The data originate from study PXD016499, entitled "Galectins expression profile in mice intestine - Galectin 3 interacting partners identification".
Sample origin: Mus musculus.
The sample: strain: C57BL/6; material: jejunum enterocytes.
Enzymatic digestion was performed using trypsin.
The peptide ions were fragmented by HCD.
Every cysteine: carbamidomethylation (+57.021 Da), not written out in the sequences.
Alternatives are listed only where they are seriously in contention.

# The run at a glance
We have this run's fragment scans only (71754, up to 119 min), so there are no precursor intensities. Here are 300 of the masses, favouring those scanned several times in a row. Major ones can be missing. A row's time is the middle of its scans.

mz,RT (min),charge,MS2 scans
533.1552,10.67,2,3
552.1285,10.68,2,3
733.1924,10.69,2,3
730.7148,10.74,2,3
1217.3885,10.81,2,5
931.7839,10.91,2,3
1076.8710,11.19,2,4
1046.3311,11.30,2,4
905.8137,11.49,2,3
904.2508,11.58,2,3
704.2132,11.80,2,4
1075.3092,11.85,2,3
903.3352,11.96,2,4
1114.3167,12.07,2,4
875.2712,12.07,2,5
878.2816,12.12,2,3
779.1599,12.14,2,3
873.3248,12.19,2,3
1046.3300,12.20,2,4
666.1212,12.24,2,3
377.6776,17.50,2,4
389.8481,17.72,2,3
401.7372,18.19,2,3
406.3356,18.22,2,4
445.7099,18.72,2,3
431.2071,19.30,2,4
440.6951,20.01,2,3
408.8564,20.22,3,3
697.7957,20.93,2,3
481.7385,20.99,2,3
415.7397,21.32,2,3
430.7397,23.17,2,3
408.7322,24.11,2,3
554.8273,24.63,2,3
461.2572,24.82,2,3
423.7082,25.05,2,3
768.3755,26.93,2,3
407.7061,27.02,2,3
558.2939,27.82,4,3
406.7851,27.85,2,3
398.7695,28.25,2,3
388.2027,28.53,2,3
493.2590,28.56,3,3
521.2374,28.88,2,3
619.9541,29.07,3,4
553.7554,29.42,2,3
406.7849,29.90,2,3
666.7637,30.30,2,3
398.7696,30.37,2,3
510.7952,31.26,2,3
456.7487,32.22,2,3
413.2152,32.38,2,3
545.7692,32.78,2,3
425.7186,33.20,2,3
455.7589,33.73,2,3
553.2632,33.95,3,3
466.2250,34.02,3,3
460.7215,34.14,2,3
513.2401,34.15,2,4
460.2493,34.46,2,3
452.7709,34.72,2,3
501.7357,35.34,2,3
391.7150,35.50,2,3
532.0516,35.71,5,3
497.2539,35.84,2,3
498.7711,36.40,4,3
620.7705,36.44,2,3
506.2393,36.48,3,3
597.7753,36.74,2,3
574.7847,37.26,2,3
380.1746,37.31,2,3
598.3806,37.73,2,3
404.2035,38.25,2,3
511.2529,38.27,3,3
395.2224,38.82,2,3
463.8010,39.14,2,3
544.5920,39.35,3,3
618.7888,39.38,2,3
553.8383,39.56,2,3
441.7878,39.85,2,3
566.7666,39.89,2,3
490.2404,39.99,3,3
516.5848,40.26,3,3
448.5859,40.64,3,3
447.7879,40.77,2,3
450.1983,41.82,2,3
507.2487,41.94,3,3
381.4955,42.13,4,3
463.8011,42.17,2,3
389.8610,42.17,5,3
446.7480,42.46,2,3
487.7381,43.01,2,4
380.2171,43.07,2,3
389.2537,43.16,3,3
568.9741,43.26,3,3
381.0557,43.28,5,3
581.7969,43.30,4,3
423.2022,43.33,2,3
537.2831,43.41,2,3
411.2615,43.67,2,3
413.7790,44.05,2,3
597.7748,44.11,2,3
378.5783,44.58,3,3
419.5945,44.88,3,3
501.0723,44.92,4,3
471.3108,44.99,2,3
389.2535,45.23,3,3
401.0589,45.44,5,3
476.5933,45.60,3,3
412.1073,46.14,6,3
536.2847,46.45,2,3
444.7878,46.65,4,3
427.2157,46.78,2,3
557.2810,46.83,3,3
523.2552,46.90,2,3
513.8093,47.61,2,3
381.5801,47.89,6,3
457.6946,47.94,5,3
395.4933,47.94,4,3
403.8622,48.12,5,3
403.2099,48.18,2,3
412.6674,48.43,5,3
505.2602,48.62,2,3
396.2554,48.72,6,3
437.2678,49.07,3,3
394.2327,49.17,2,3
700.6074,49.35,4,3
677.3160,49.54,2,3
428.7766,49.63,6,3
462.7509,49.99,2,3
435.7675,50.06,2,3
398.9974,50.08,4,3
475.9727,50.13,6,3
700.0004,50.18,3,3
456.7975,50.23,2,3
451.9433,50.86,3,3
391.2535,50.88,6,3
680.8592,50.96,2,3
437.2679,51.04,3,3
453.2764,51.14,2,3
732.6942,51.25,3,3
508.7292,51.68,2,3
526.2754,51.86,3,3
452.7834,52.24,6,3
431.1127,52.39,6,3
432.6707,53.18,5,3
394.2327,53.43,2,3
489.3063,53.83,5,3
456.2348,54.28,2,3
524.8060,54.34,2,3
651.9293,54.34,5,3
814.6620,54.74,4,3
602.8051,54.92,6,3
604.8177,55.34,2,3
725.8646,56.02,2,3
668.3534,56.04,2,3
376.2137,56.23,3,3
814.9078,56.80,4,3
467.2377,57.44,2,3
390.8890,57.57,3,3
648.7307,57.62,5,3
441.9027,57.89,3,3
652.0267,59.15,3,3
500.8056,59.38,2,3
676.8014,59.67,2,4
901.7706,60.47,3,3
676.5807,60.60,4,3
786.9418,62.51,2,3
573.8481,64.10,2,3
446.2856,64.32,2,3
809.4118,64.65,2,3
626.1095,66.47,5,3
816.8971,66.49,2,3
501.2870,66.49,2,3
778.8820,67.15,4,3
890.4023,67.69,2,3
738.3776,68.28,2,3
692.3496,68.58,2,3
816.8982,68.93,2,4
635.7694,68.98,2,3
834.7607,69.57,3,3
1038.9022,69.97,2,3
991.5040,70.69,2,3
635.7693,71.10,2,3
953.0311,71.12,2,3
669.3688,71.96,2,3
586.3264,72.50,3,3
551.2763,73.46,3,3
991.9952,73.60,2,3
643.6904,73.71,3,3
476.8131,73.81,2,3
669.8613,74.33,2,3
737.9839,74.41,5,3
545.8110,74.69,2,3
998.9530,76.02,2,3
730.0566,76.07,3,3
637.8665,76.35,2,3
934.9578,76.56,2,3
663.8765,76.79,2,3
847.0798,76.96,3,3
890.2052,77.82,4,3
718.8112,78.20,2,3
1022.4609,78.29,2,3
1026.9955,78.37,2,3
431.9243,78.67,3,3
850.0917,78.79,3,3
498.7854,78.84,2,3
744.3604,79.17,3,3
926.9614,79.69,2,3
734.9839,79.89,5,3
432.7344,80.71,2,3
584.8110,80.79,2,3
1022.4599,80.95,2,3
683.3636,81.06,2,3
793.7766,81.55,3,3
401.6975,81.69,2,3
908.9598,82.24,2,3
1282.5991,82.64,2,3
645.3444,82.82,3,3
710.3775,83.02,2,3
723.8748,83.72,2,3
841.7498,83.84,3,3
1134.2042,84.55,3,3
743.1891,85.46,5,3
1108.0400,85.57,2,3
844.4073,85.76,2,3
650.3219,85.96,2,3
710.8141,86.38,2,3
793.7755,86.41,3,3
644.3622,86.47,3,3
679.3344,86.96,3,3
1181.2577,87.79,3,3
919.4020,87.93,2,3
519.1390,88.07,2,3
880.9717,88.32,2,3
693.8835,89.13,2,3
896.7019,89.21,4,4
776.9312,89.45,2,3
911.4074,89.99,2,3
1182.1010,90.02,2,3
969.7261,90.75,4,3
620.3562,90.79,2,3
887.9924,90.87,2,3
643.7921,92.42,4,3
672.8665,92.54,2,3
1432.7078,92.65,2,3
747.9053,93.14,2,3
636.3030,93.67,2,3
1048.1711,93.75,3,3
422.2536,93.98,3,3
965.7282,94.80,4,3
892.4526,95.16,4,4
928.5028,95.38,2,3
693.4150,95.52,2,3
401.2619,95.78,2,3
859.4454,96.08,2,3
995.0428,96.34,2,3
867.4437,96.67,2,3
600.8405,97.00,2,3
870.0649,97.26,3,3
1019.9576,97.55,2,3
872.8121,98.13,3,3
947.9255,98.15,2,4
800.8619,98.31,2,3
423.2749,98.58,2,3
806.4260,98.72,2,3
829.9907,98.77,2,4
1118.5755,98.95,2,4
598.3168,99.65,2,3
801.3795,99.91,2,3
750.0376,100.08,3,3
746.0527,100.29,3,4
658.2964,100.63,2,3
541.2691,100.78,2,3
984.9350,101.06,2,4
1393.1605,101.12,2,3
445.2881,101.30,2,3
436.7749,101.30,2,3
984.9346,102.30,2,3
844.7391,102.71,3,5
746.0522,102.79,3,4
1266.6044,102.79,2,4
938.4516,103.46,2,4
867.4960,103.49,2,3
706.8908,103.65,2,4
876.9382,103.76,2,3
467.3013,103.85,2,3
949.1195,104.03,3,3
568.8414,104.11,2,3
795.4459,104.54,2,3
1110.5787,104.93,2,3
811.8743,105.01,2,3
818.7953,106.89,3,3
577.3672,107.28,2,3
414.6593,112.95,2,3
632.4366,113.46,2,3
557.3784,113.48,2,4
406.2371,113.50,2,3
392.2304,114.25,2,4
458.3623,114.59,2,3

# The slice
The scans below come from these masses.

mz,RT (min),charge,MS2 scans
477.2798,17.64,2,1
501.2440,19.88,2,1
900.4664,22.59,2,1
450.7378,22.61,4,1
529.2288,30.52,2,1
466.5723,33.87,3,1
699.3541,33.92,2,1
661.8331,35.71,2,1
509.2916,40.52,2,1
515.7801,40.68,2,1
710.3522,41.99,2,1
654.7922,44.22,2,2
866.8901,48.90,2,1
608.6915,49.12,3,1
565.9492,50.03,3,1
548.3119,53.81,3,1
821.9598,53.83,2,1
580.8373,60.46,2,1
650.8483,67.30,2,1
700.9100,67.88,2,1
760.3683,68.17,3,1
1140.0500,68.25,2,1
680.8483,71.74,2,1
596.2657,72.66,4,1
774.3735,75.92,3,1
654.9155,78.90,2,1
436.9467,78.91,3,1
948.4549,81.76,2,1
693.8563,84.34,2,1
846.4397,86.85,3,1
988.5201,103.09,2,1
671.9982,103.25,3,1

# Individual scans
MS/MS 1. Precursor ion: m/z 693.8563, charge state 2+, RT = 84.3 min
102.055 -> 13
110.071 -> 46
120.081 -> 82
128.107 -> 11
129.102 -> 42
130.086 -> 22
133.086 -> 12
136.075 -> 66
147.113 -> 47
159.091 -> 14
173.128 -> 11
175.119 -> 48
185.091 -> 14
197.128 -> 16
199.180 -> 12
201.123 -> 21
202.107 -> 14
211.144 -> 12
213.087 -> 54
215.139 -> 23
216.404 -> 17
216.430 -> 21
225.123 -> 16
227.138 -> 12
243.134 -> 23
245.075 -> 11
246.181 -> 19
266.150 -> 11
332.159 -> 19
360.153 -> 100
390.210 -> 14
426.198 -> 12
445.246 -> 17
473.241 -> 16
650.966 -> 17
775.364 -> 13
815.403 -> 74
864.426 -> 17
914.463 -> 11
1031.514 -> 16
Ions assigned: 102.055 -> E immonium, 120.081 -> F immonium, 129.102 -> y1-H2O, 130.086 -> y1-NH3, 147.113 -> y1, 159.091 -> W immonium, 185.091 -> a2, 197.128 -> int. VP, 213.087 -> b2, 332.159 -> a3, 360.153 -> b3, 390.210 -> y3, 426.198 -> int. PQAE, 445.246 -> a4, 473.241 -> b4, 815.403 -> y7, 914.463 -> y8
Candidate: [+26.0157]-EGFLVPQAEWGK
Assignment confidence: 90%

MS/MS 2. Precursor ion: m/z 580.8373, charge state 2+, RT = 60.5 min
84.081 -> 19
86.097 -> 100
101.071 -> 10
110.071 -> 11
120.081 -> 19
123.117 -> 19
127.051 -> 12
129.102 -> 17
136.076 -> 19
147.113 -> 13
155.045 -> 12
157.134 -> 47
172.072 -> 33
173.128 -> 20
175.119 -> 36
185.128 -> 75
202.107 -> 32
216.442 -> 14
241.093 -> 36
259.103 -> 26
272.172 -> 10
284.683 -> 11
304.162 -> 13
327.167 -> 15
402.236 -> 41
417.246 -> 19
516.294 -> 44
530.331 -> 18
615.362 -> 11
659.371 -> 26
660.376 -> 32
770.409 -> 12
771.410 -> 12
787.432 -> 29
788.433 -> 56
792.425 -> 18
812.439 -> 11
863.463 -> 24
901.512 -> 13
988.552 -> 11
Ions assigned: 84.081 -> K-NH3 immonium, 86.097 -> L/I immonium, 129.102 -> y1-H2O, 136.076 -> Y immonium, 147.113 -> y1, 157.134 -> a2, 185.128 -> b2, 402.236 -> y4, 792.425 -> y7, 863.463 -> y8
Candidate: IAIAYNLPGTK
Assignment confidence: 99%
Probably mixed in: GNSLQEILER (2+), giving 172.072 -> b2, 175.119 -> y1, 259.103 -> b3, 304.162 -> y2, 417.246 -> y3, 530.331 -> y4, 659.371 -> y5, 787.432 -> y6

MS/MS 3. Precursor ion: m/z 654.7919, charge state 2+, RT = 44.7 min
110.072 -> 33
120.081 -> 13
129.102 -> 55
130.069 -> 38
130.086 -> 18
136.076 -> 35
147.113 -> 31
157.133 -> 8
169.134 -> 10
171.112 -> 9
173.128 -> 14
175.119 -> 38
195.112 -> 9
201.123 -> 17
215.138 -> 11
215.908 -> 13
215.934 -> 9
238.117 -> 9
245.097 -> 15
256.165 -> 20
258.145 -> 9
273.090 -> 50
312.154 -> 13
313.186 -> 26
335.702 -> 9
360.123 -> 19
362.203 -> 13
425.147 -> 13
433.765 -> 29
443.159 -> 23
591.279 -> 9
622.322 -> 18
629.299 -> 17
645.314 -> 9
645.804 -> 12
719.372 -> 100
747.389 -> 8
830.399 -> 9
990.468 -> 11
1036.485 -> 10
Ions assigned: 129.102 -> y1-H2O, 130.069 -> a1, 130.086 -> y1-NH3, 136.076 -> Y immonium, 147.113 -> y1, 195.112 -> int. PP, 245.097 -> a2, 258.145 -> y2-NH3, 273.090 -> b2, 360.123 -> b3, 362.203 -> y3, 443.159 -> b4-H2O, 622.322 -> y5, 719.372 -> y6, 830.399 -> y7-H2O, 1036.485 -> y9
Candidate: [+26.0157]-MDSTEPPYSQK
Assignment confidence: 85%

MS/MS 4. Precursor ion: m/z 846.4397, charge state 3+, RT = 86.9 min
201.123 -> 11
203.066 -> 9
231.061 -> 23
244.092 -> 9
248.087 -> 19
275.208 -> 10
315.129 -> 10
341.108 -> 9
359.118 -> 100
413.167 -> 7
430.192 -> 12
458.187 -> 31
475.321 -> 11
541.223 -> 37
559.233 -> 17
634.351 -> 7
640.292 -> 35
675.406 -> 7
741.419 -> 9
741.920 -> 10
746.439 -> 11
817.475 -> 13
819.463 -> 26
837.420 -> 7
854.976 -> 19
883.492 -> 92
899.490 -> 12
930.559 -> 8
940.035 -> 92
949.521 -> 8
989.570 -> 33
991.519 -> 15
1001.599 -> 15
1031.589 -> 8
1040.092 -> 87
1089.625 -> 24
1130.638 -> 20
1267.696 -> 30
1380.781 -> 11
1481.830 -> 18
Ions assigned: 315.129 -> b3, 899.490 -> y8, 991.519 -> y17++
Candidate: DAQLQPMVVLFHQMPPTSTIQR
Assignment confidence: 60%
Probably mixed in: DDQVTVIGAGVTLHEALAAAESLKK (3+), giving 231.061 -> b2, 275.208 -> y2, 359.118 -> b3, 458.187 -> b4, 475.321 -> y4, 559.233 -> b5, 675.406 -> y6, 746.439 -> y7, 817.475 -> y8, 930.559 -> y9, 1001.599 -> y10, 1130.638 -> y11, 1267.696 -> y12, 1380.781 -> y13, 1481.830 -> y14

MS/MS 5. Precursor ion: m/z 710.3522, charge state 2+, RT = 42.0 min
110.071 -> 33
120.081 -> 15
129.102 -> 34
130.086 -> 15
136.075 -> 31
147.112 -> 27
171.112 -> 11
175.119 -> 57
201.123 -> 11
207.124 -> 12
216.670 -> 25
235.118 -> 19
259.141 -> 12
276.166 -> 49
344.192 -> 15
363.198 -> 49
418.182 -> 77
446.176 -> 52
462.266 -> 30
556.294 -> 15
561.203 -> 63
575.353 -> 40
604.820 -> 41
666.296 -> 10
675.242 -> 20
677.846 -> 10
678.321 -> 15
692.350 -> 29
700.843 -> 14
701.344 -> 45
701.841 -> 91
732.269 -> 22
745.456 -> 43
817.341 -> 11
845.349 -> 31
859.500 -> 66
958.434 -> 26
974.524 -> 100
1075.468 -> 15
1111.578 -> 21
Ions assigned: 110.071 -> H immonium, 171.112 -> int. GI, 175.119 -> y1, 207.124 -> int. PH-CO, 235.118 -> int. PH, 259.141 -> y2-NH3, 276.166 -> y2, 363.198 -> y3, 418.182 -> a5, 446.176 -> b5, 462.266 -> y4, 556.294 -> y10++, 561.203 -> b6, 575.353 -> y5, 604.820 -> y11++, 675.242 -> b7, 701.344 -> p-H2O++, 701.841 -> p-NH3++, 732.269 -> b8, 745.456 -> y7, 845.349 -> b9, 859.500 -> y8, 958.434 -> b10, 974.524 -> y9, 1111.578 -> y10
Candidate: GN[-17.0265]GPHDNGIIVSTR
Assignment confidence: 70%

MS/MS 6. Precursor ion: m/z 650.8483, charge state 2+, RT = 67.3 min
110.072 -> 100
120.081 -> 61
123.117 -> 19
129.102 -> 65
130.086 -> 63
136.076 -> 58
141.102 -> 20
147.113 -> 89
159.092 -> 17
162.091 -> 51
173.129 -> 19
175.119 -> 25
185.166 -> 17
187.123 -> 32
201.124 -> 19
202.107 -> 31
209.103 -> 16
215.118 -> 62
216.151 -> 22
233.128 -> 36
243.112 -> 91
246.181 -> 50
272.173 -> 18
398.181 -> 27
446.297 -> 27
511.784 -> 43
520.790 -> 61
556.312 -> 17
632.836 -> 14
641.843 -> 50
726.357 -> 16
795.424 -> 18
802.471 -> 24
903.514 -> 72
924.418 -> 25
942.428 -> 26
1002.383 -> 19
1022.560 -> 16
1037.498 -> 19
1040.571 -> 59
Ions assigned: none made
Candidate: unidentified

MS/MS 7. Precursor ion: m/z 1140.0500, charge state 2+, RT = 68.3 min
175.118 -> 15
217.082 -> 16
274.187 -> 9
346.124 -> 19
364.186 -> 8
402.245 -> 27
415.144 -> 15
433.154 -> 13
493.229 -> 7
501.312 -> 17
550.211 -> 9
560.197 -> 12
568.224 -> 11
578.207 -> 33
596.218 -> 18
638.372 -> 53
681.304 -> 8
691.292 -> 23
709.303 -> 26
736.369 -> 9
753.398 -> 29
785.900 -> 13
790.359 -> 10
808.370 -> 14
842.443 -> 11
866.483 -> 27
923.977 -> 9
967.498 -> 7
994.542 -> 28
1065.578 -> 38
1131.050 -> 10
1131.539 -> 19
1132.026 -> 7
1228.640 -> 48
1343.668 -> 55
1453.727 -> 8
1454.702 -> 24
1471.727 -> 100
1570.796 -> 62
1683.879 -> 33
Ions assigned: 175.118 -> y1, 217.082 -> b2, 274.187 -> y2, 346.124 -> b3, 364.186 -> int. SYL, 402.245 -> y3, 415.144 -> b4-H2O, 433.154 -> b4, 493.229 -> int. ESYL, 501.312 -> y4, 568.224 -> a5, 578.207 -> b5-H2O, 596.218 -> b5, 638.372 -> y5, 681.304 -> a6, 691.292 -> b6-H2O, 709.303 -> b6, 736.369 -> y12++, 753.398 -> y6, 785.900 -> y13++, 790.359 -> b7-H2O, 808.370 -> b7, 842.443 -> y14++, 866.483 -> y7, 923.977 -> y15++, 967.498 -> y16++, 994.542 -> y8, 1065.578 -> y9, 1131.050 -> p-H2O++, 1131.539 -> p-NH3++, 1228.640 -> y10, 1343.668 -> y11, 1453.727 -> y12-H2O, 1454.702 -> y12-NH3, 1471.727 -> y12, 1570.796 -> y13, 1683.879 -> y14
Candidate: SEESYLVQDYAQLDHVQVR
Assignment confidence: 99%

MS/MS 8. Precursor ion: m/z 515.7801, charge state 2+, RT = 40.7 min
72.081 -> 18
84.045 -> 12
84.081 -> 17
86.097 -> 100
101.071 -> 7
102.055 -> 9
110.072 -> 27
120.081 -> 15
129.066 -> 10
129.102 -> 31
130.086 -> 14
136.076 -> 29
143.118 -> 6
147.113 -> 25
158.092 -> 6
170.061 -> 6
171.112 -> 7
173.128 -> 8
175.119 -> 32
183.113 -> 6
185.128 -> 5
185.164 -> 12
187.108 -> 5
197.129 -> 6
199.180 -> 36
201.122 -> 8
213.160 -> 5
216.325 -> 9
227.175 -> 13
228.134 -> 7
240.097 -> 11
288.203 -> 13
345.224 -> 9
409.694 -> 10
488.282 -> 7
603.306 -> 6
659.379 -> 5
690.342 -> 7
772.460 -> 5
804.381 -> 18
Ions assigned: 84.045 -> E-H2O immonium, 86.097 -> L/I immonium, 102.055 -> E immonium, 158.092 -> y1-NH3, 175.119 -> y1, 199.180 -> a2, 227.175 -> b2, 228.134 -> int. LN, 288.203 -> y2, 488.282 -> y4, 603.306 -> y5, 690.342 -> y6, 804.381 -> y7
Candidate: LLNSDAELR
Assignment confidence: 99%

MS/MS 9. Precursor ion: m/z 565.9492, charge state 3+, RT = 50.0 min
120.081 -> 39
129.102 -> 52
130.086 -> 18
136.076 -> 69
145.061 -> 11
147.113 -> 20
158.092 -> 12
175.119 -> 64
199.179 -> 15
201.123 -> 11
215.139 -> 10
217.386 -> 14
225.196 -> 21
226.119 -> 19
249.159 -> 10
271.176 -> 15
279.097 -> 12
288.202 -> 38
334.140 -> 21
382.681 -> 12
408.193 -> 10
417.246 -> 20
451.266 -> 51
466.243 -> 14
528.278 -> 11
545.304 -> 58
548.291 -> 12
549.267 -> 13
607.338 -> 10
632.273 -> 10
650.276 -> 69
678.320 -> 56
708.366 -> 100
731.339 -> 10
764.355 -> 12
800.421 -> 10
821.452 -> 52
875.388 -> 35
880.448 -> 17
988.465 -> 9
Ions assigned: 120.081 -> F immonium, 136.076 -> Y immonium, 145.061 -> b2, 158.092 -> y1-NH3, 175.119 -> y1, 226.119 -> int. PQ, 271.176 -> y2-NH3, 288.202 -> y2, 417.246 -> y3, 528.278 -> y4-NH3, 545.304 -> y4, 632.273 -> b6-H2O, 650.276 -> b6, 708.366 -> y5, 821.452 -> y6, 875.388 -> b8, 988.465 -> b9
Candidate: GSFKDDPQLYQEIR
Assignment confidence: 99%

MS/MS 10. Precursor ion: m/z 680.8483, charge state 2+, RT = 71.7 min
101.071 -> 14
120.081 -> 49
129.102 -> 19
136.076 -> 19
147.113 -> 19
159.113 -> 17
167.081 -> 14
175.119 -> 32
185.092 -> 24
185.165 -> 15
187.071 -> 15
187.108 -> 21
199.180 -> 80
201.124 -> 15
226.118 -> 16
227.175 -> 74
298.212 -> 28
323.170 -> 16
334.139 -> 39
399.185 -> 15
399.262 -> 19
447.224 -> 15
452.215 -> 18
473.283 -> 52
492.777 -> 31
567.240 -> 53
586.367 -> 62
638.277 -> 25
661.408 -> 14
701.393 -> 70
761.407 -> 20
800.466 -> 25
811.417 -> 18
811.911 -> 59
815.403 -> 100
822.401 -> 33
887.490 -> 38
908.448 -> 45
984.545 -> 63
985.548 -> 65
Relative to scan 1, this peptide measures about 26.02 Da lighter. Recurring here: that scan's y1 and y7. Shifted by that mass: scan 1's b2 to 187.071, b3 to 334.139, b4 to 447.224.
Ions assigned: 101.071 -> Q immonium, 120.081 -> F immonium, 129.102 -> y1-H2O, 147.113 -> y1, 187.071 -> b2, 187.108 -> y2-NH3, 334.139 -> b3, 447.224 -> b4, 815.403 -> y7
Candidate: EGFLVPQAEWGK
Assignment confidence: 90%

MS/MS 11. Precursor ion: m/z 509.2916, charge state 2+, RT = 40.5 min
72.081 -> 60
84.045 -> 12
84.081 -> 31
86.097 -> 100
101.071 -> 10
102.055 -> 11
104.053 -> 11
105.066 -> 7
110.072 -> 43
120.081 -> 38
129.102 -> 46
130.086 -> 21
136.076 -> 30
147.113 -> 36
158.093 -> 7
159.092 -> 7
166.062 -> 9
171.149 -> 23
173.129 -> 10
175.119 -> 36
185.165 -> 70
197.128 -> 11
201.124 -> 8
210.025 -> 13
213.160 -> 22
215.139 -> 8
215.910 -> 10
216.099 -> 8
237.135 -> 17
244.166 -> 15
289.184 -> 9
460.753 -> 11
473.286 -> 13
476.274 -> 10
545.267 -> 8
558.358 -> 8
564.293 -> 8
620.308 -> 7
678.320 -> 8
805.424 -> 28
Ions assigned: 72.081 -> V immonium, 84.081 -> K-NH3 immonium, 86.097 -> L/I immonium, 129.102 -> y1-H2O, 130.086 -> y1-NH3, 147.113 -> y1, 185.165 -> a2, 201.124 -> y2-NH3, 213.160 -> b2, 289.184 -> y3, 558.358 -> y6, 805.424 -> y8
Candidate: LVSCGLVAAK
Assignment confidence: 90%

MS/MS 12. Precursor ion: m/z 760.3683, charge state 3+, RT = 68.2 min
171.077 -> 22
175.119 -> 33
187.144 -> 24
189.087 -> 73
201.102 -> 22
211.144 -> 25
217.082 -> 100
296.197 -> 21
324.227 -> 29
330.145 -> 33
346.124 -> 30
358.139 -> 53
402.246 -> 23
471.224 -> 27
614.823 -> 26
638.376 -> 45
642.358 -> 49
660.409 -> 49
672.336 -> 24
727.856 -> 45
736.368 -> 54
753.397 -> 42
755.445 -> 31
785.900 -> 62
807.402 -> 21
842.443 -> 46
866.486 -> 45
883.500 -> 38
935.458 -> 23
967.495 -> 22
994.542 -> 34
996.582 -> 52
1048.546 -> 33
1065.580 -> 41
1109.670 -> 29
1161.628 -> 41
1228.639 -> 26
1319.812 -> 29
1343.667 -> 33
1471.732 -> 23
Same neutral mass as scan 7, at another charge and at about the same time. Shared peaks include that scan's y9, y10, y11, y12, y12++, y13++, y14++ and y16++.
Ions assigned: 175.119 -> y1, 189.087 -> a2, 217.082 -> b2, 346.124 -> b3, 402.246 -> y3, 614.823 -> y10++, 638.376 -> y5, 672.336 -> y11++, 727.856 -> y12-NH3++, 736.368 -> y12++, 753.397 -> y6, 785.900 -> y13++, 842.443 -> y14++, 866.486 -> y7, 967.495 -> y16++, 994.542 -> y8, 1048.546 -> y9-NH3, 1065.580 -> y9, 1228.639 -> y10, 1343.667 -> y11, 1471.732 -> y12
Candidate: SEESYLVQDYAQLDHVQVR
Assignment confidence: 99%
Probably mixed in: AKPLILQLPIGEAR (2+), giving 642.358 -> y6, 755.445 -> y7, 883.500 -> y8, 996.582 -> y9, 1109.670 -> y10, 1319.812 -> y12

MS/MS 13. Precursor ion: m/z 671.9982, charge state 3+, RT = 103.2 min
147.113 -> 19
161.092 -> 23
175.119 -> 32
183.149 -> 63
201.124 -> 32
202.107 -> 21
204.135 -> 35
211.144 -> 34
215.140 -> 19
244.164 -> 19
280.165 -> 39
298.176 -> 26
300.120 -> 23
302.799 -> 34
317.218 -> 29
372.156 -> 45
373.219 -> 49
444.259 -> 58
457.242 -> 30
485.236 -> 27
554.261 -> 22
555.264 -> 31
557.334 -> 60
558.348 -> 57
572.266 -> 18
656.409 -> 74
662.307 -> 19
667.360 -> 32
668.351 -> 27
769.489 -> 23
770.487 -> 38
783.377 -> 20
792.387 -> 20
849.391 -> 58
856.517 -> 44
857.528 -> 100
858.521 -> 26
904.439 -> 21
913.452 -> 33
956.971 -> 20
Ions assigned: 147.113 -> y1, 161.092 -> a2, 204.135 -> y2, 300.120 -> b3-H2O, 317.218 -> y3, 792.387 -> y14++, 904.439 -> y16-H2O++, 913.452 -> y16++, 956.971 -> y17++
Candidate: TSEIQGANQLLELFDLGK plus a calcium ion in place of two protons (+37.947 Da), site not determined
Assignment confidence: 40%

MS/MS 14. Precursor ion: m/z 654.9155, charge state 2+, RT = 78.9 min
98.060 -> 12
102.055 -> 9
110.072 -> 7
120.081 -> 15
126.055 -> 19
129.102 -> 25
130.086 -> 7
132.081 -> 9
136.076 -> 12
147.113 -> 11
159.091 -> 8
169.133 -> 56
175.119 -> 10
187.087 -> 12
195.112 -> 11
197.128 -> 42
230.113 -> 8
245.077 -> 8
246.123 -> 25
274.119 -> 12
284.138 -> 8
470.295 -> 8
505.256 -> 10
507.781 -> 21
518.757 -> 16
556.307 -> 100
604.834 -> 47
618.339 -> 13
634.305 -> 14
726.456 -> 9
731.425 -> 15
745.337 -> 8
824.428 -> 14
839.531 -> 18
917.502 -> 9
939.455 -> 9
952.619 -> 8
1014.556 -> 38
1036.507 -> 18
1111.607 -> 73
Ions assigned: 175.119 -> y1, 470.295 -> b4, 726.456 -> y6, 839.531 -> y7, 952.619 -> y8
Candidate: LDKIIDLIIPR
Assignment confidence: 90%

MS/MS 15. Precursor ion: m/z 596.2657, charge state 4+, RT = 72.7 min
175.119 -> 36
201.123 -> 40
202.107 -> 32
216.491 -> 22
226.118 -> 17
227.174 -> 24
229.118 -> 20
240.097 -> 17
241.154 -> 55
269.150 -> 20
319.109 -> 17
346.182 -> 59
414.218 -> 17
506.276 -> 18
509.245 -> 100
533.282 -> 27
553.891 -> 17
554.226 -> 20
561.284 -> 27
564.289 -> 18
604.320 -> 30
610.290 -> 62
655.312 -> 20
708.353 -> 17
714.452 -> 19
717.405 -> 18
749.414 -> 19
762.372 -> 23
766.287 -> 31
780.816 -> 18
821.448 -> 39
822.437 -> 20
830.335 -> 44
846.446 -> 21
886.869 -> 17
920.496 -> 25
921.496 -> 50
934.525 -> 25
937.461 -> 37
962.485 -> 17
Ions assigned: 175.119 -> y1, 346.182 -> y3, 414.218 -> b4, 509.245 -> y4, 561.284 -> b5, 610.290 -> y5, 708.353 -> b6, 780.816 -> y13++, 830.335 -> b14++, 886.869 -> b15++
Candidate: KPGMFFNPEESELDLTYGNR, carrying a calcium ion in place of two protons (+37.947 Da) at an undetermined site
Assignment confidence: 40%

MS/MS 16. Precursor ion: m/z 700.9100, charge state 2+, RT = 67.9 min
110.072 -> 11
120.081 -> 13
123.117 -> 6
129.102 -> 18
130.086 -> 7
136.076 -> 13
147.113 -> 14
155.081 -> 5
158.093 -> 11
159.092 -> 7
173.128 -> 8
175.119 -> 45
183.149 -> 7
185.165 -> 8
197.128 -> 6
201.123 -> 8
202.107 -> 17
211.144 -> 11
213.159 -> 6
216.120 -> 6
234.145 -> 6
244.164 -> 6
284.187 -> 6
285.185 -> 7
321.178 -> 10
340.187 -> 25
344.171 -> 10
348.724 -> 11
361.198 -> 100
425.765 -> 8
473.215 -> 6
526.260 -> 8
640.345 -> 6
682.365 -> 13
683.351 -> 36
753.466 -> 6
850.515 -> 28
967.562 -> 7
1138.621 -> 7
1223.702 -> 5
Ions assigned: 129.102 -> y1-H2O, 130.086 -> y1-NH3, 147.113 -> y1, 234.145 -> y2, 321.178 -> y3, 967.562 -> b9
Candidate: ALRAELEALLSSK
Assignment confidence: 90%

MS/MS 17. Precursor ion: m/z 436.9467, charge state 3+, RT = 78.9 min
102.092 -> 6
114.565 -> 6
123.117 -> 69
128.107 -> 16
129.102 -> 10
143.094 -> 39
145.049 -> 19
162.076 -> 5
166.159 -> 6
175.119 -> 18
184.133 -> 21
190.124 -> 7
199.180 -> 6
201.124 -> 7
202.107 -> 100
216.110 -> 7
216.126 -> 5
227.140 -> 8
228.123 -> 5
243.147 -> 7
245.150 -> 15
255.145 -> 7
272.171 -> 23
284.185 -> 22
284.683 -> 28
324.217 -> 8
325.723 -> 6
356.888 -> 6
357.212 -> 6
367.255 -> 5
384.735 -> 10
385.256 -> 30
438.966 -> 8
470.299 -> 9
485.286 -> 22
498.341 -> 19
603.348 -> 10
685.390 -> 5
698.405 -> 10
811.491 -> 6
Ions assigned: 175.119 -> y1, 201.124 -> a2, 227.140 -> b4-NH3++, 255.145 -> y2-NH3, 272.171 -> y2, 357.212 -> b3, 385.256 -> y3, 470.299 -> b4, 498.341 -> y4, 698.405 -> b6, 811.491 -> b7
Candidate: LDKIIDLIIPR
Assignment confidence: 99%

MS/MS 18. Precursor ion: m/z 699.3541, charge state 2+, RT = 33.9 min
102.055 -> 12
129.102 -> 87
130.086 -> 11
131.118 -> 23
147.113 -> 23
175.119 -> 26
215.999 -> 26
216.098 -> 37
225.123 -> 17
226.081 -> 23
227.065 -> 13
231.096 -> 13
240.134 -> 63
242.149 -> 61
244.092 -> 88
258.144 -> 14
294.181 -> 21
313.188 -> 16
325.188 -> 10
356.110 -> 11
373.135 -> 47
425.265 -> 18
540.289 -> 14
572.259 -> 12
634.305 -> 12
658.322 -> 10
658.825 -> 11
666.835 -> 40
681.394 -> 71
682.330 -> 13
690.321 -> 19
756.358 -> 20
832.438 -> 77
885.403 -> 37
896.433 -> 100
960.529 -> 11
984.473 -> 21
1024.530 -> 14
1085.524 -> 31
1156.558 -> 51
Ions assigned: 102.055 -> E immonium, 175.119 -> y1, 225.123 -> b2-NH3, 242.149 -> b2, 313.188 -> b3, 425.265 -> y3, 540.289 -> y4, 634.305 -> y11-NH3++, 756.358 -> y6, 885.403 -> y7, 984.473 -> y8, 1085.524 -> y9, 1156.558 -> y10
Candidate: LQATVETDDHIR
Assignment confidence: 99%
Probably mixed in: NEEKPVQM[+15.9949]MFK (2+), giving 147.113 -> y1, 244.092 -> b2, 294.181 -> y2, 373.135 -> b3, 572.259 -> y4, 896.433 -> y7, 1024.530 -> y8

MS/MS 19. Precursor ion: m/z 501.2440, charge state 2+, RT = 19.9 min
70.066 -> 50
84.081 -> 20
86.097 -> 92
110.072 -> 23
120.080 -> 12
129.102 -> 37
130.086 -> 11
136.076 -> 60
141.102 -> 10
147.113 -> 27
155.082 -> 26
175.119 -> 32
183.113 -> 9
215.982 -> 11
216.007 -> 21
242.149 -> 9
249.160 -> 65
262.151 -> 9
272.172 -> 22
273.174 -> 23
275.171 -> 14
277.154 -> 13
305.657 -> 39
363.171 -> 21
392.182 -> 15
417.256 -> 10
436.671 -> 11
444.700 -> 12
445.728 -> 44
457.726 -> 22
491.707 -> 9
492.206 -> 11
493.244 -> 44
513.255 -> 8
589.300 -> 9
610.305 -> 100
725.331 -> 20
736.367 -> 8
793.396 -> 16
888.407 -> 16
Ions assigned: 70.066 -> P immonium, 86.097 -> L/I immonium, 110.072 -> H immonium, 136.076 -> Y immonium, 175.119 -> y1, 249.160 -> a2, 262.151 -> y2, 277.154 -> b2, 305.657 -> y5++, 363.171 -> y6++, 392.182 -> b3, 444.700 -> y7++, 513.255 -> y4, 610.305 -> y5, 725.331 -> y6, 888.407 -> y7
Candidate: IYDPNHSR
Assignment confidence: 99%

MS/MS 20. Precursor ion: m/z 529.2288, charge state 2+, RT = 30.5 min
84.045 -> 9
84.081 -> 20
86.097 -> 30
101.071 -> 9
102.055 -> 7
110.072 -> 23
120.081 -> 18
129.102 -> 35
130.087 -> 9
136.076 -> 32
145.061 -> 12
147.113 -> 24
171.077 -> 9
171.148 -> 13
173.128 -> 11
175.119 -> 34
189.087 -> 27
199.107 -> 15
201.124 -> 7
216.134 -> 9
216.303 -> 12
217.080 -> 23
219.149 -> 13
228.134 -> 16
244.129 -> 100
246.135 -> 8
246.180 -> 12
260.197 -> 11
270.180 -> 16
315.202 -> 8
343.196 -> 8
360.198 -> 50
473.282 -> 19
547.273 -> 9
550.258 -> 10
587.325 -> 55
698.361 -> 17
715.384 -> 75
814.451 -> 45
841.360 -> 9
Ions assigned: 84.045 -> E-H2O immonium, 84.081 -> K-NH3 immonium, 102.055 -> E immonium, 129.102 -> y1-H2O, 130.087 -> y1-NH3, 136.076 -> Y immonium, 147.113 -> y1, 189.087 -> a2, 217.080 -> b2, 246.180 -> y2, 343.196 -> y3-H2O, 547.273 -> y5, 841.360 -> y7
Candidate: SEYMEGDVK
Assignment confidence: 99%
Probably mixed in: SGVVQNIGQR (2+), giving 145.061 -> b2, 175.119 -> y1, 244.129 -> b3, 360.198 -> y3, 473.282 -> y4, 587.325 -> y5, 715.384 -> y6, 814.451 -> y7

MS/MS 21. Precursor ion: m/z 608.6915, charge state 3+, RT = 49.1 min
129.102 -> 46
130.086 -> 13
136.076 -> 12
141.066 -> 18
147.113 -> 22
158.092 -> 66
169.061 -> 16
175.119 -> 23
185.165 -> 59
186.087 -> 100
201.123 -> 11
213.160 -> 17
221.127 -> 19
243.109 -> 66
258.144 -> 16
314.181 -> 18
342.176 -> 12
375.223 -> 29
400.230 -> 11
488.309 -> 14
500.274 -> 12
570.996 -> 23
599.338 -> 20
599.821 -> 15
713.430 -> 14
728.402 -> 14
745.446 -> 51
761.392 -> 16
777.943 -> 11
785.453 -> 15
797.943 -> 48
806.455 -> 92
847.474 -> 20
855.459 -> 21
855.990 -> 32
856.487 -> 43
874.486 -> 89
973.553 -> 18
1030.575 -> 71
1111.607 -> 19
Ions assigned: 158.092 -> y1-NH3, 175.119 -> y1, 185.165 -> a2, 213.160 -> b2, 570.996 -> y15+++, 713.430 -> y12++, 777.943 -> y13++, 797.943 -> y14-NH3++, 806.455 -> y14++, 847.474 -> y15-NH3++, 855.990 -> y15++, 856.487 -> y15++ M+1, 973.553 -> b9
Candidate: IVGELTGFRPVRPQVR
Assignment confidence: 90%
Probably mixed in: NAGVEGSLIVEK (2+), giving 147.113 -> y1, 186.087 -> b2, 243.109 -> b3, 342.176 -> b4, 375.223 -> y3, 488.309 -> y4, 745.446 -> y7, 874.486 -> y8, 1030.575 -> y10

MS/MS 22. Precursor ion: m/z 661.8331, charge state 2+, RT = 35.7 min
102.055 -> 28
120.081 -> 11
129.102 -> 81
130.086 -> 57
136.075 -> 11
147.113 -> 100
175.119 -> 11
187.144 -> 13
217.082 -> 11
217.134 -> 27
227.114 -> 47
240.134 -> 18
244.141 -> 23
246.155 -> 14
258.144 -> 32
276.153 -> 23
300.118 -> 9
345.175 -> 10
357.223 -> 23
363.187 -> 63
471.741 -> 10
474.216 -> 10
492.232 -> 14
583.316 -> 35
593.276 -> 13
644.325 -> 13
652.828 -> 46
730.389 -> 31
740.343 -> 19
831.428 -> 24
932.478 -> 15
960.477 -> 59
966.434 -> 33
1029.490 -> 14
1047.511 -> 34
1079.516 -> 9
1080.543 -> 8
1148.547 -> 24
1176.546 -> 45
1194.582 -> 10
Ions assigned: 102.055 -> E immonium, 120.081 -> F immonium, 129.102 -> y1-H2O, 130.086 -> y1-NH3, 147.113 -> y1, 217.082 -> int. ES, 227.114 -> b2-NH3, 244.141 -> b2, 258.144 -> y2-H2O, 276.153 -> y2, 345.175 -> y3-H2O, 357.223 -> b3, 363.187 -> y3, 471.741 -> b8-H2O++, 474.216 -> y4-H2O, 492.232 -> y4, 583.316 -> b5, 593.276 -> y5, 652.828 -> p-H2O++, 730.389 -> b6, 740.343 -> y6, 831.428 -> b7, 932.478 -> a8, 960.477 -> b8, 966.434 -> y8, 1029.490 -> b9-H2O, 1047.511 -> b9, 1079.516 -> y9, 1148.547 -> a10, 1176.546 -> b10
Candidate: SRLPEFTESEK
Assignment confidence: 99%

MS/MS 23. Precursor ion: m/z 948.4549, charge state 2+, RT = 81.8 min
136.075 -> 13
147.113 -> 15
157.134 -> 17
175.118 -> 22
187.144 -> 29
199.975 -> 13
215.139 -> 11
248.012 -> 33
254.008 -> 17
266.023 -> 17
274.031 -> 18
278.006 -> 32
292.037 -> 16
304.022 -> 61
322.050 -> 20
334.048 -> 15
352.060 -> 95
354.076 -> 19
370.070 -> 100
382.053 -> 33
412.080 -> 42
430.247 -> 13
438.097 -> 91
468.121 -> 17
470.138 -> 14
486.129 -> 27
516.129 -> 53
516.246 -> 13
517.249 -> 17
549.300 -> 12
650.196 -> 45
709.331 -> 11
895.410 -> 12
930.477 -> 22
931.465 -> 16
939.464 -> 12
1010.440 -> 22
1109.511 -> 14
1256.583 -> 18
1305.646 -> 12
Ions assigned: none made
Candidate: no confident match

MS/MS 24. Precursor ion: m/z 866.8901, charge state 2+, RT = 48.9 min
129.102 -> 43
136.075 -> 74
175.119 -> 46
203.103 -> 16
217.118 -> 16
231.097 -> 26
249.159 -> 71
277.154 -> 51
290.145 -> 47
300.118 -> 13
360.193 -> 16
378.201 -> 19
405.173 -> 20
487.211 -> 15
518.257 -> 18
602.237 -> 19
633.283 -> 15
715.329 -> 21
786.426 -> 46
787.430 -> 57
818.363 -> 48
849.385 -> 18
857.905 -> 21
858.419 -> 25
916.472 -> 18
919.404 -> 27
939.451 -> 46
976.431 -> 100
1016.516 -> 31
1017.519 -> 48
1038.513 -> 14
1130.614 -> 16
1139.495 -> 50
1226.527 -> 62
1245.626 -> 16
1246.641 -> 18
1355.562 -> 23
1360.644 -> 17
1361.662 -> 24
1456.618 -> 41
Ions assigned: 136.075 -> Y immonium, 175.119 -> y1, 203.103 -> int. TE-CO, 231.097 -> int. TE, 249.159 -> a2, 277.154 -> b2, 290.145 -> y2, 360.193 -> b3-H2O, 378.201 -> b3, 405.173 -> y3, 518.257 -> y4, 633.283 -> y5, 818.363 -> y7, 919.404 -> y8, 976.431 -> y9, 1139.495 -> y10, 1226.527 -> y11, 1355.562 -> y12, 1456.618 -> y13
Candidate: YLTESYGTGQDIDDR
Assignment confidence: 99%

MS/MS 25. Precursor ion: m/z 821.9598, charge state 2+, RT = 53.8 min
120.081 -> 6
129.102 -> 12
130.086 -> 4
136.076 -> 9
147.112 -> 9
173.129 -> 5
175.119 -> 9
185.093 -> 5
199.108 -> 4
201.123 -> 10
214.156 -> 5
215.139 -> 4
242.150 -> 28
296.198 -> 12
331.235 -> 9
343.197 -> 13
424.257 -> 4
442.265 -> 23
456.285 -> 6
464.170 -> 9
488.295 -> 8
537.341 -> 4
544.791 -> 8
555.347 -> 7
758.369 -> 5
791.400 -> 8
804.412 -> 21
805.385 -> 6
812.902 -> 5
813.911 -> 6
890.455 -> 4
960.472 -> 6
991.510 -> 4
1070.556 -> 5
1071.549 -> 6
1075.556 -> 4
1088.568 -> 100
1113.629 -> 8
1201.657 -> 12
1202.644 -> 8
Ions assigned: 129.102 -> y1-H2O, 130.086 -> y1-NH3, 147.112 -> y1, 173.129 -> a2, 199.108 -> int. PT, 201.123 -> b2, 214.156 -> int. LQ-CO, 215.139 -> int. TL, 242.150 -> int. LQ, 296.198 -> b3-H2O, 343.197 -> int. TLQ, 424.257 -> b4-H2O, 442.265 -> b4, 488.295 -> y4, 537.341 -> b5-H2O, 544.791 -> y10++, 555.347 -> b5, 890.455 -> y8, 991.510 -> y9, 1070.556 -> y10-H2O, 1071.549 -> y10-NH3, 1088.568 -> y10, 1201.657 -> y11
Candidate: VTLQIPTSSLDANRK
Assignment confidence: 99%

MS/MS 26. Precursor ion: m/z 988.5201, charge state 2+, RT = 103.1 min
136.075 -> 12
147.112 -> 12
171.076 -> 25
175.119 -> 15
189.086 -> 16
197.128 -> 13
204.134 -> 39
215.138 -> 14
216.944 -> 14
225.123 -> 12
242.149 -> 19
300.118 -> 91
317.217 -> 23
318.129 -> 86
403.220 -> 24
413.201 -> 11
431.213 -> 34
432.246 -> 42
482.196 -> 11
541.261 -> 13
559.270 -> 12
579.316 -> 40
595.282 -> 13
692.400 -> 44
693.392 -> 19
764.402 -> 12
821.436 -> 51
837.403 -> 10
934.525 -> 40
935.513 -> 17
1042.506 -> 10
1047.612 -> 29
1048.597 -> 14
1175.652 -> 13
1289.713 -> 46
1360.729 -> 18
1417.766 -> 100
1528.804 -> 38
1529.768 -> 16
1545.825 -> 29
Ions assigned: 147.112 -> y1, 171.076 -> b2-H2O, 189.086 -> b2, 204.134 -> y2, 242.149 -> int. IQ, 300.118 -> b3-H2O, 317.217 -> y3, 318.129 -> b3, 403.220 -> a4, 413.201 -> b4-H2O, 431.213 -> b4, 432.246 -> y4, 541.261 -> b5-H2O, 559.270 -> b5, 579.316 -> y5, 692.400 -> y6, 764.402 -> y14-H2O++, 821.436 -> y7, 934.525 -> y8, 1042.506 -> b10, 1047.612 -> y9, 1175.652 -> y10, 1289.713 -> y11, 1360.729 -> y12, 1417.766 -> y13, 1528.804 -> y14-NH3, 1545.825 -> y14
Candidate: TSEIQGANQLLELFDLGK
Assignment confidence: 99%

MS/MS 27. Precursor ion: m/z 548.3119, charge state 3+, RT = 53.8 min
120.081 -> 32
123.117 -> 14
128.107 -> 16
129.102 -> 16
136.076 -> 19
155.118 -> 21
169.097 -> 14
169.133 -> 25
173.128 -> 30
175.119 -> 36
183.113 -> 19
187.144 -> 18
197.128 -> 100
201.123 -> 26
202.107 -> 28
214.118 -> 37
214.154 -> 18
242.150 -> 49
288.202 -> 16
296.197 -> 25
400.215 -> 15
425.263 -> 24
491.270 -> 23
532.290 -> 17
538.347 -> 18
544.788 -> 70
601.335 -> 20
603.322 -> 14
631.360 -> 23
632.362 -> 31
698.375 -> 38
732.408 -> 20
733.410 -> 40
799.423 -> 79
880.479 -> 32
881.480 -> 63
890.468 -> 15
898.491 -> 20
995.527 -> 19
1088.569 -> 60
The same neutral mass as scan 25, in a different charge state and at about the same time. The peaks in common include scan 25's b2, y8, y10 and y10++.
Ions assigned: 129.102 -> y1-H2O, 173.128 -> a2, 183.113 -> b2-H2O, 201.123 -> b2, 296.197 -> b3-H2O, 544.788 -> y10++, 601.335 -> y11++, 603.322 -> y5, 890.468 -> y8, 1088.569 -> y10
Candidate: VTLQIPTSSLDANRK
Assignment confidence: 90%

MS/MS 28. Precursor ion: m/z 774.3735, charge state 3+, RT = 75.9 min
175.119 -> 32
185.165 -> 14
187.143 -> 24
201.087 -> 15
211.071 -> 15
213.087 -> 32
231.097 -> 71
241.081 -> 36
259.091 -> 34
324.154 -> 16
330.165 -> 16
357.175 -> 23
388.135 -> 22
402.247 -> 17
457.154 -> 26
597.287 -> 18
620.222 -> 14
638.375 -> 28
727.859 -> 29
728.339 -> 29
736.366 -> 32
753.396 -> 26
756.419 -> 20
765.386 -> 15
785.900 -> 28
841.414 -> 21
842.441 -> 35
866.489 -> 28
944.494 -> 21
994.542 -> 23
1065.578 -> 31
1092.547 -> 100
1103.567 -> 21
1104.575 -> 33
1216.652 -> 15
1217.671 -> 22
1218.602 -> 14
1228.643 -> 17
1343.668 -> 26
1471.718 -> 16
Compared with scan 7, this peptide measures about 42.01 Da heavier. Shared peaks include that scan's y8, y9, y10, y11, y12, y12++, y13++ and y14++. Moved by the same mass: that scan's b2 to 259.091, b3 to 388.135.
Ions assigned: 175.119 -> y1, 231.097 -> a2, 241.081 -> b2-H2O, 259.091 -> b2, 357.175 -> int. QLD, 388.135 -> b3, 402.247 -> y3, 457.154 -> b4-H2O, 620.222 -> b5-H2O, 638.375 -> y5, 727.859 -> y12-NH3++, 736.366 -> y12++, 753.396 -> y6, 785.900 -> y13++, 842.441 -> y14++, 866.489 -> y7, 994.542 -> y8, 1065.578 -> y9, 1228.643 -> y10, 1343.668 -> y11, 1471.718 -> y12
Candidate: [+42.0106]-SEESYLVQDYAQLDHVQVR
Assignment confidence: 90%

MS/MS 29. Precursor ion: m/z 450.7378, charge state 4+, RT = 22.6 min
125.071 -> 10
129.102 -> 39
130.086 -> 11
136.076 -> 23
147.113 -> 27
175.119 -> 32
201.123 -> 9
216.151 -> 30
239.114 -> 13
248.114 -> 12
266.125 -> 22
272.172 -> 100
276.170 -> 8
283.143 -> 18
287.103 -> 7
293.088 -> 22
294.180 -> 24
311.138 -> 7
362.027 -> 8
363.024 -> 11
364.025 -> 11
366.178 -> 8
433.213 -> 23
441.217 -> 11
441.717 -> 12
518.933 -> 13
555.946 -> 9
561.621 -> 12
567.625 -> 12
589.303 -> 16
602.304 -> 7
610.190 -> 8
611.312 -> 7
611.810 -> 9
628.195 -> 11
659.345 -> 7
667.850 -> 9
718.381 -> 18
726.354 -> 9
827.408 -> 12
Ions assigned: 129.102 -> a2, 130.086 -> y1-NH3, 147.113 -> y1, 266.125 -> int. GAH, 276.170 -> y2-H2O, 294.180 -> y2, 567.625 -> y16+++, 589.303 -> y5, 602.304 -> y11-H2O++, 611.312 -> y11++, 611.810 -> y11++ M+1, 659.345 -> y12-NH3++, 667.850 -> y12++, 718.381 -> y13++, 726.354 -> y6, 827.408 -> y7
Candidate: VGAHTLGTVHTHSAHFK
Assignment confidence: 99%

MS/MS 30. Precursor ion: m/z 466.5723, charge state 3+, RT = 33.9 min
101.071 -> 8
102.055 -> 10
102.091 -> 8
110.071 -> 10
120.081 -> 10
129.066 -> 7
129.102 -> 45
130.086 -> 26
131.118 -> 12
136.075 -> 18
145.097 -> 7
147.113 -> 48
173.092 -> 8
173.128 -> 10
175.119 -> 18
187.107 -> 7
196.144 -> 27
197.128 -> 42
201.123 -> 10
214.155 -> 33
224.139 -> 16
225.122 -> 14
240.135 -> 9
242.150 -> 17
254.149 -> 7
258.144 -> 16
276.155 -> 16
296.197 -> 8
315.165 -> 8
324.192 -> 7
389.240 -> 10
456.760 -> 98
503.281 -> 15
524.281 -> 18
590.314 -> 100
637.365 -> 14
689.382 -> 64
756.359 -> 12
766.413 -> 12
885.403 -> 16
The same neutral mass as scan 18, in a different charge state and at about the same time. Shared peaks include scan 18's b2, y1, y6 and y7.
Ions assigned: 101.071 -> Q immonium, 102.055 -> E immonium, 110.071 -> H immonium, 175.119 -> y1, 214.155 -> a2, 224.139 -> b2-H2O, 225.122 -> b2-NH3, 242.150 -> b2, 756.359 -> y6, 885.403 -> y7
Candidate: LQATVETDDHIR
Assignment confidence: 90%

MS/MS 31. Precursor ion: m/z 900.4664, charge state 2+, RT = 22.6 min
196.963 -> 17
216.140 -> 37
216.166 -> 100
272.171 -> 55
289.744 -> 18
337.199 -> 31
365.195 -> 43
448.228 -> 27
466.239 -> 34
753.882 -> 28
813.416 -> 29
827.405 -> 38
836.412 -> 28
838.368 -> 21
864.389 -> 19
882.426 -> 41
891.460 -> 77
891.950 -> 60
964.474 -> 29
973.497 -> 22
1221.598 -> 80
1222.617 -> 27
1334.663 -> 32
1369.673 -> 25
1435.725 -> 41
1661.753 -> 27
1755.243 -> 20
Ions assigned: 365.195 -> b4, 448.228 -> b5-H2O, 466.239 -> b5, 753.882 -> b15++, 813.416 -> y15-H2O++, 827.405 -> y7, 891.460 -> p-H2O++, 891.950 -> p-NH3++, 964.474 -> y8, 973.497 -> b10, 1221.598 -> y11, 1334.663 -> y12, 1369.673 -> b14, 1435.725 -> y13
Candidate: VGAHTLGTVHTHSAHFK
Assignment confidence: 90%

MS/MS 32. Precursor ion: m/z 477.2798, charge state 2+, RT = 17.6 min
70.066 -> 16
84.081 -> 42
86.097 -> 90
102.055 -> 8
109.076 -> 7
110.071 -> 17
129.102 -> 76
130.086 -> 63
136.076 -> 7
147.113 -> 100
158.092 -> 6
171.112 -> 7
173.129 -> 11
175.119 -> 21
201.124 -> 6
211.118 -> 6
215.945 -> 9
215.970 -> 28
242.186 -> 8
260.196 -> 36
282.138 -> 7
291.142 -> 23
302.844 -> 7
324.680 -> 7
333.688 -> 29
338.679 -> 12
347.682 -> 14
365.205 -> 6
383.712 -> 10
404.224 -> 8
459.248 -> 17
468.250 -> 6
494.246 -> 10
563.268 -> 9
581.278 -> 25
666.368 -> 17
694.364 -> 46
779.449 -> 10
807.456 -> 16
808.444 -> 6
Ions assigned: 84.081 -> K-NH3 immonium, 86.097 -> L/I immonium, 102.055 -> E immonium, 110.071 -> H immonium, 129.102 -> y1-H2O, 130.086 -> y1-NH3, 147.113 -> y1, 173.129 -> int. SI-CO, 201.124 -> int. SI, 211.118 -> b2-NH3, 242.186 -> y2-H2O, 260.196 -> y2, 282.138 -> b5-H2O++, 291.142 -> b5++, 338.679 -> b6-H2O++, 347.682 -> b6++, 365.205 -> b3, 404.224 -> b7++, 494.246 -> b4, 563.268 -> b5-H2O, 581.278 -> b5, 666.368 -> a6, 694.364 -> b6, 779.449 -> a7, 807.456 -> b7
Candidate: ARHESIIK
Assignment confidence: 95%

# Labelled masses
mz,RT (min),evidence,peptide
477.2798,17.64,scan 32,ARHESIIK
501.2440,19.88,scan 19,IYDPNHSR
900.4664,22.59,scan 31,VGAHTLGTVHTHSAHFK
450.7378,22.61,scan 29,VGAHTLGTVHTHSAHFK
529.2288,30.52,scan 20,SEYMEGDVK
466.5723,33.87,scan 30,LQATVETDDHIR
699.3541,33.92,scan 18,LQATVETDDHIR
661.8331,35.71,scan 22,SRLPEFTESEK
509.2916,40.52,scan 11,LVSCGLVAAK
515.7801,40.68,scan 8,LLNSDAELR
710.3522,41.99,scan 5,GN[-17.0265]GPHDNGIIVSTR (uncertain)
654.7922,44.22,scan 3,[+26.0157]-MDSTEPPYSQK
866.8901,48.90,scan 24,YLTESYGTGQDIDDR
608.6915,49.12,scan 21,IVGELTGFRPVRPQVR
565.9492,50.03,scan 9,GSFKDDPQLYQEIR
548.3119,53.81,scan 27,VTLQIPTSSLDANRK
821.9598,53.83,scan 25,VTLQIPTSSLDANRK
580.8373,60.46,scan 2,IAIAYNLPGTK
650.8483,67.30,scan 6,unknown
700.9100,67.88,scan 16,ALRAELEALLSSK
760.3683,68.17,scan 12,SEESYLVQDYAQLDHVQVR
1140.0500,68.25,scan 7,SEESYLVQDYAQLDHVQVR
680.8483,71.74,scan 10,EGFLVPQAEWGK
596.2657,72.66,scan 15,"KPGMFFNPEESELDLTYGNR, carrying a calcium ion in place of two protons (+37.947 Da) at an undetermined site (only a guess)"
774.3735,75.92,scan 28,[+42.0106]-SEESYLVQDYAQLDHVQVR
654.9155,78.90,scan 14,LDKIIDLIIPR
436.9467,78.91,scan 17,LDKIIDLIIPR
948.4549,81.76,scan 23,unknown
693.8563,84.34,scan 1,[+26.0157]-EGFLVPQAEWGK
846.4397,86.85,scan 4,DAQLQPMVVLFHQMPPTSTIQR (uncertain)
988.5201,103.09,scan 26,TSEIQGANQLLELFDLGK
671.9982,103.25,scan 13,TSEIQGANQLLELFDLGK with a calcium ion in place of two protons (+37.947 Da) (unlocalised) (only a guess)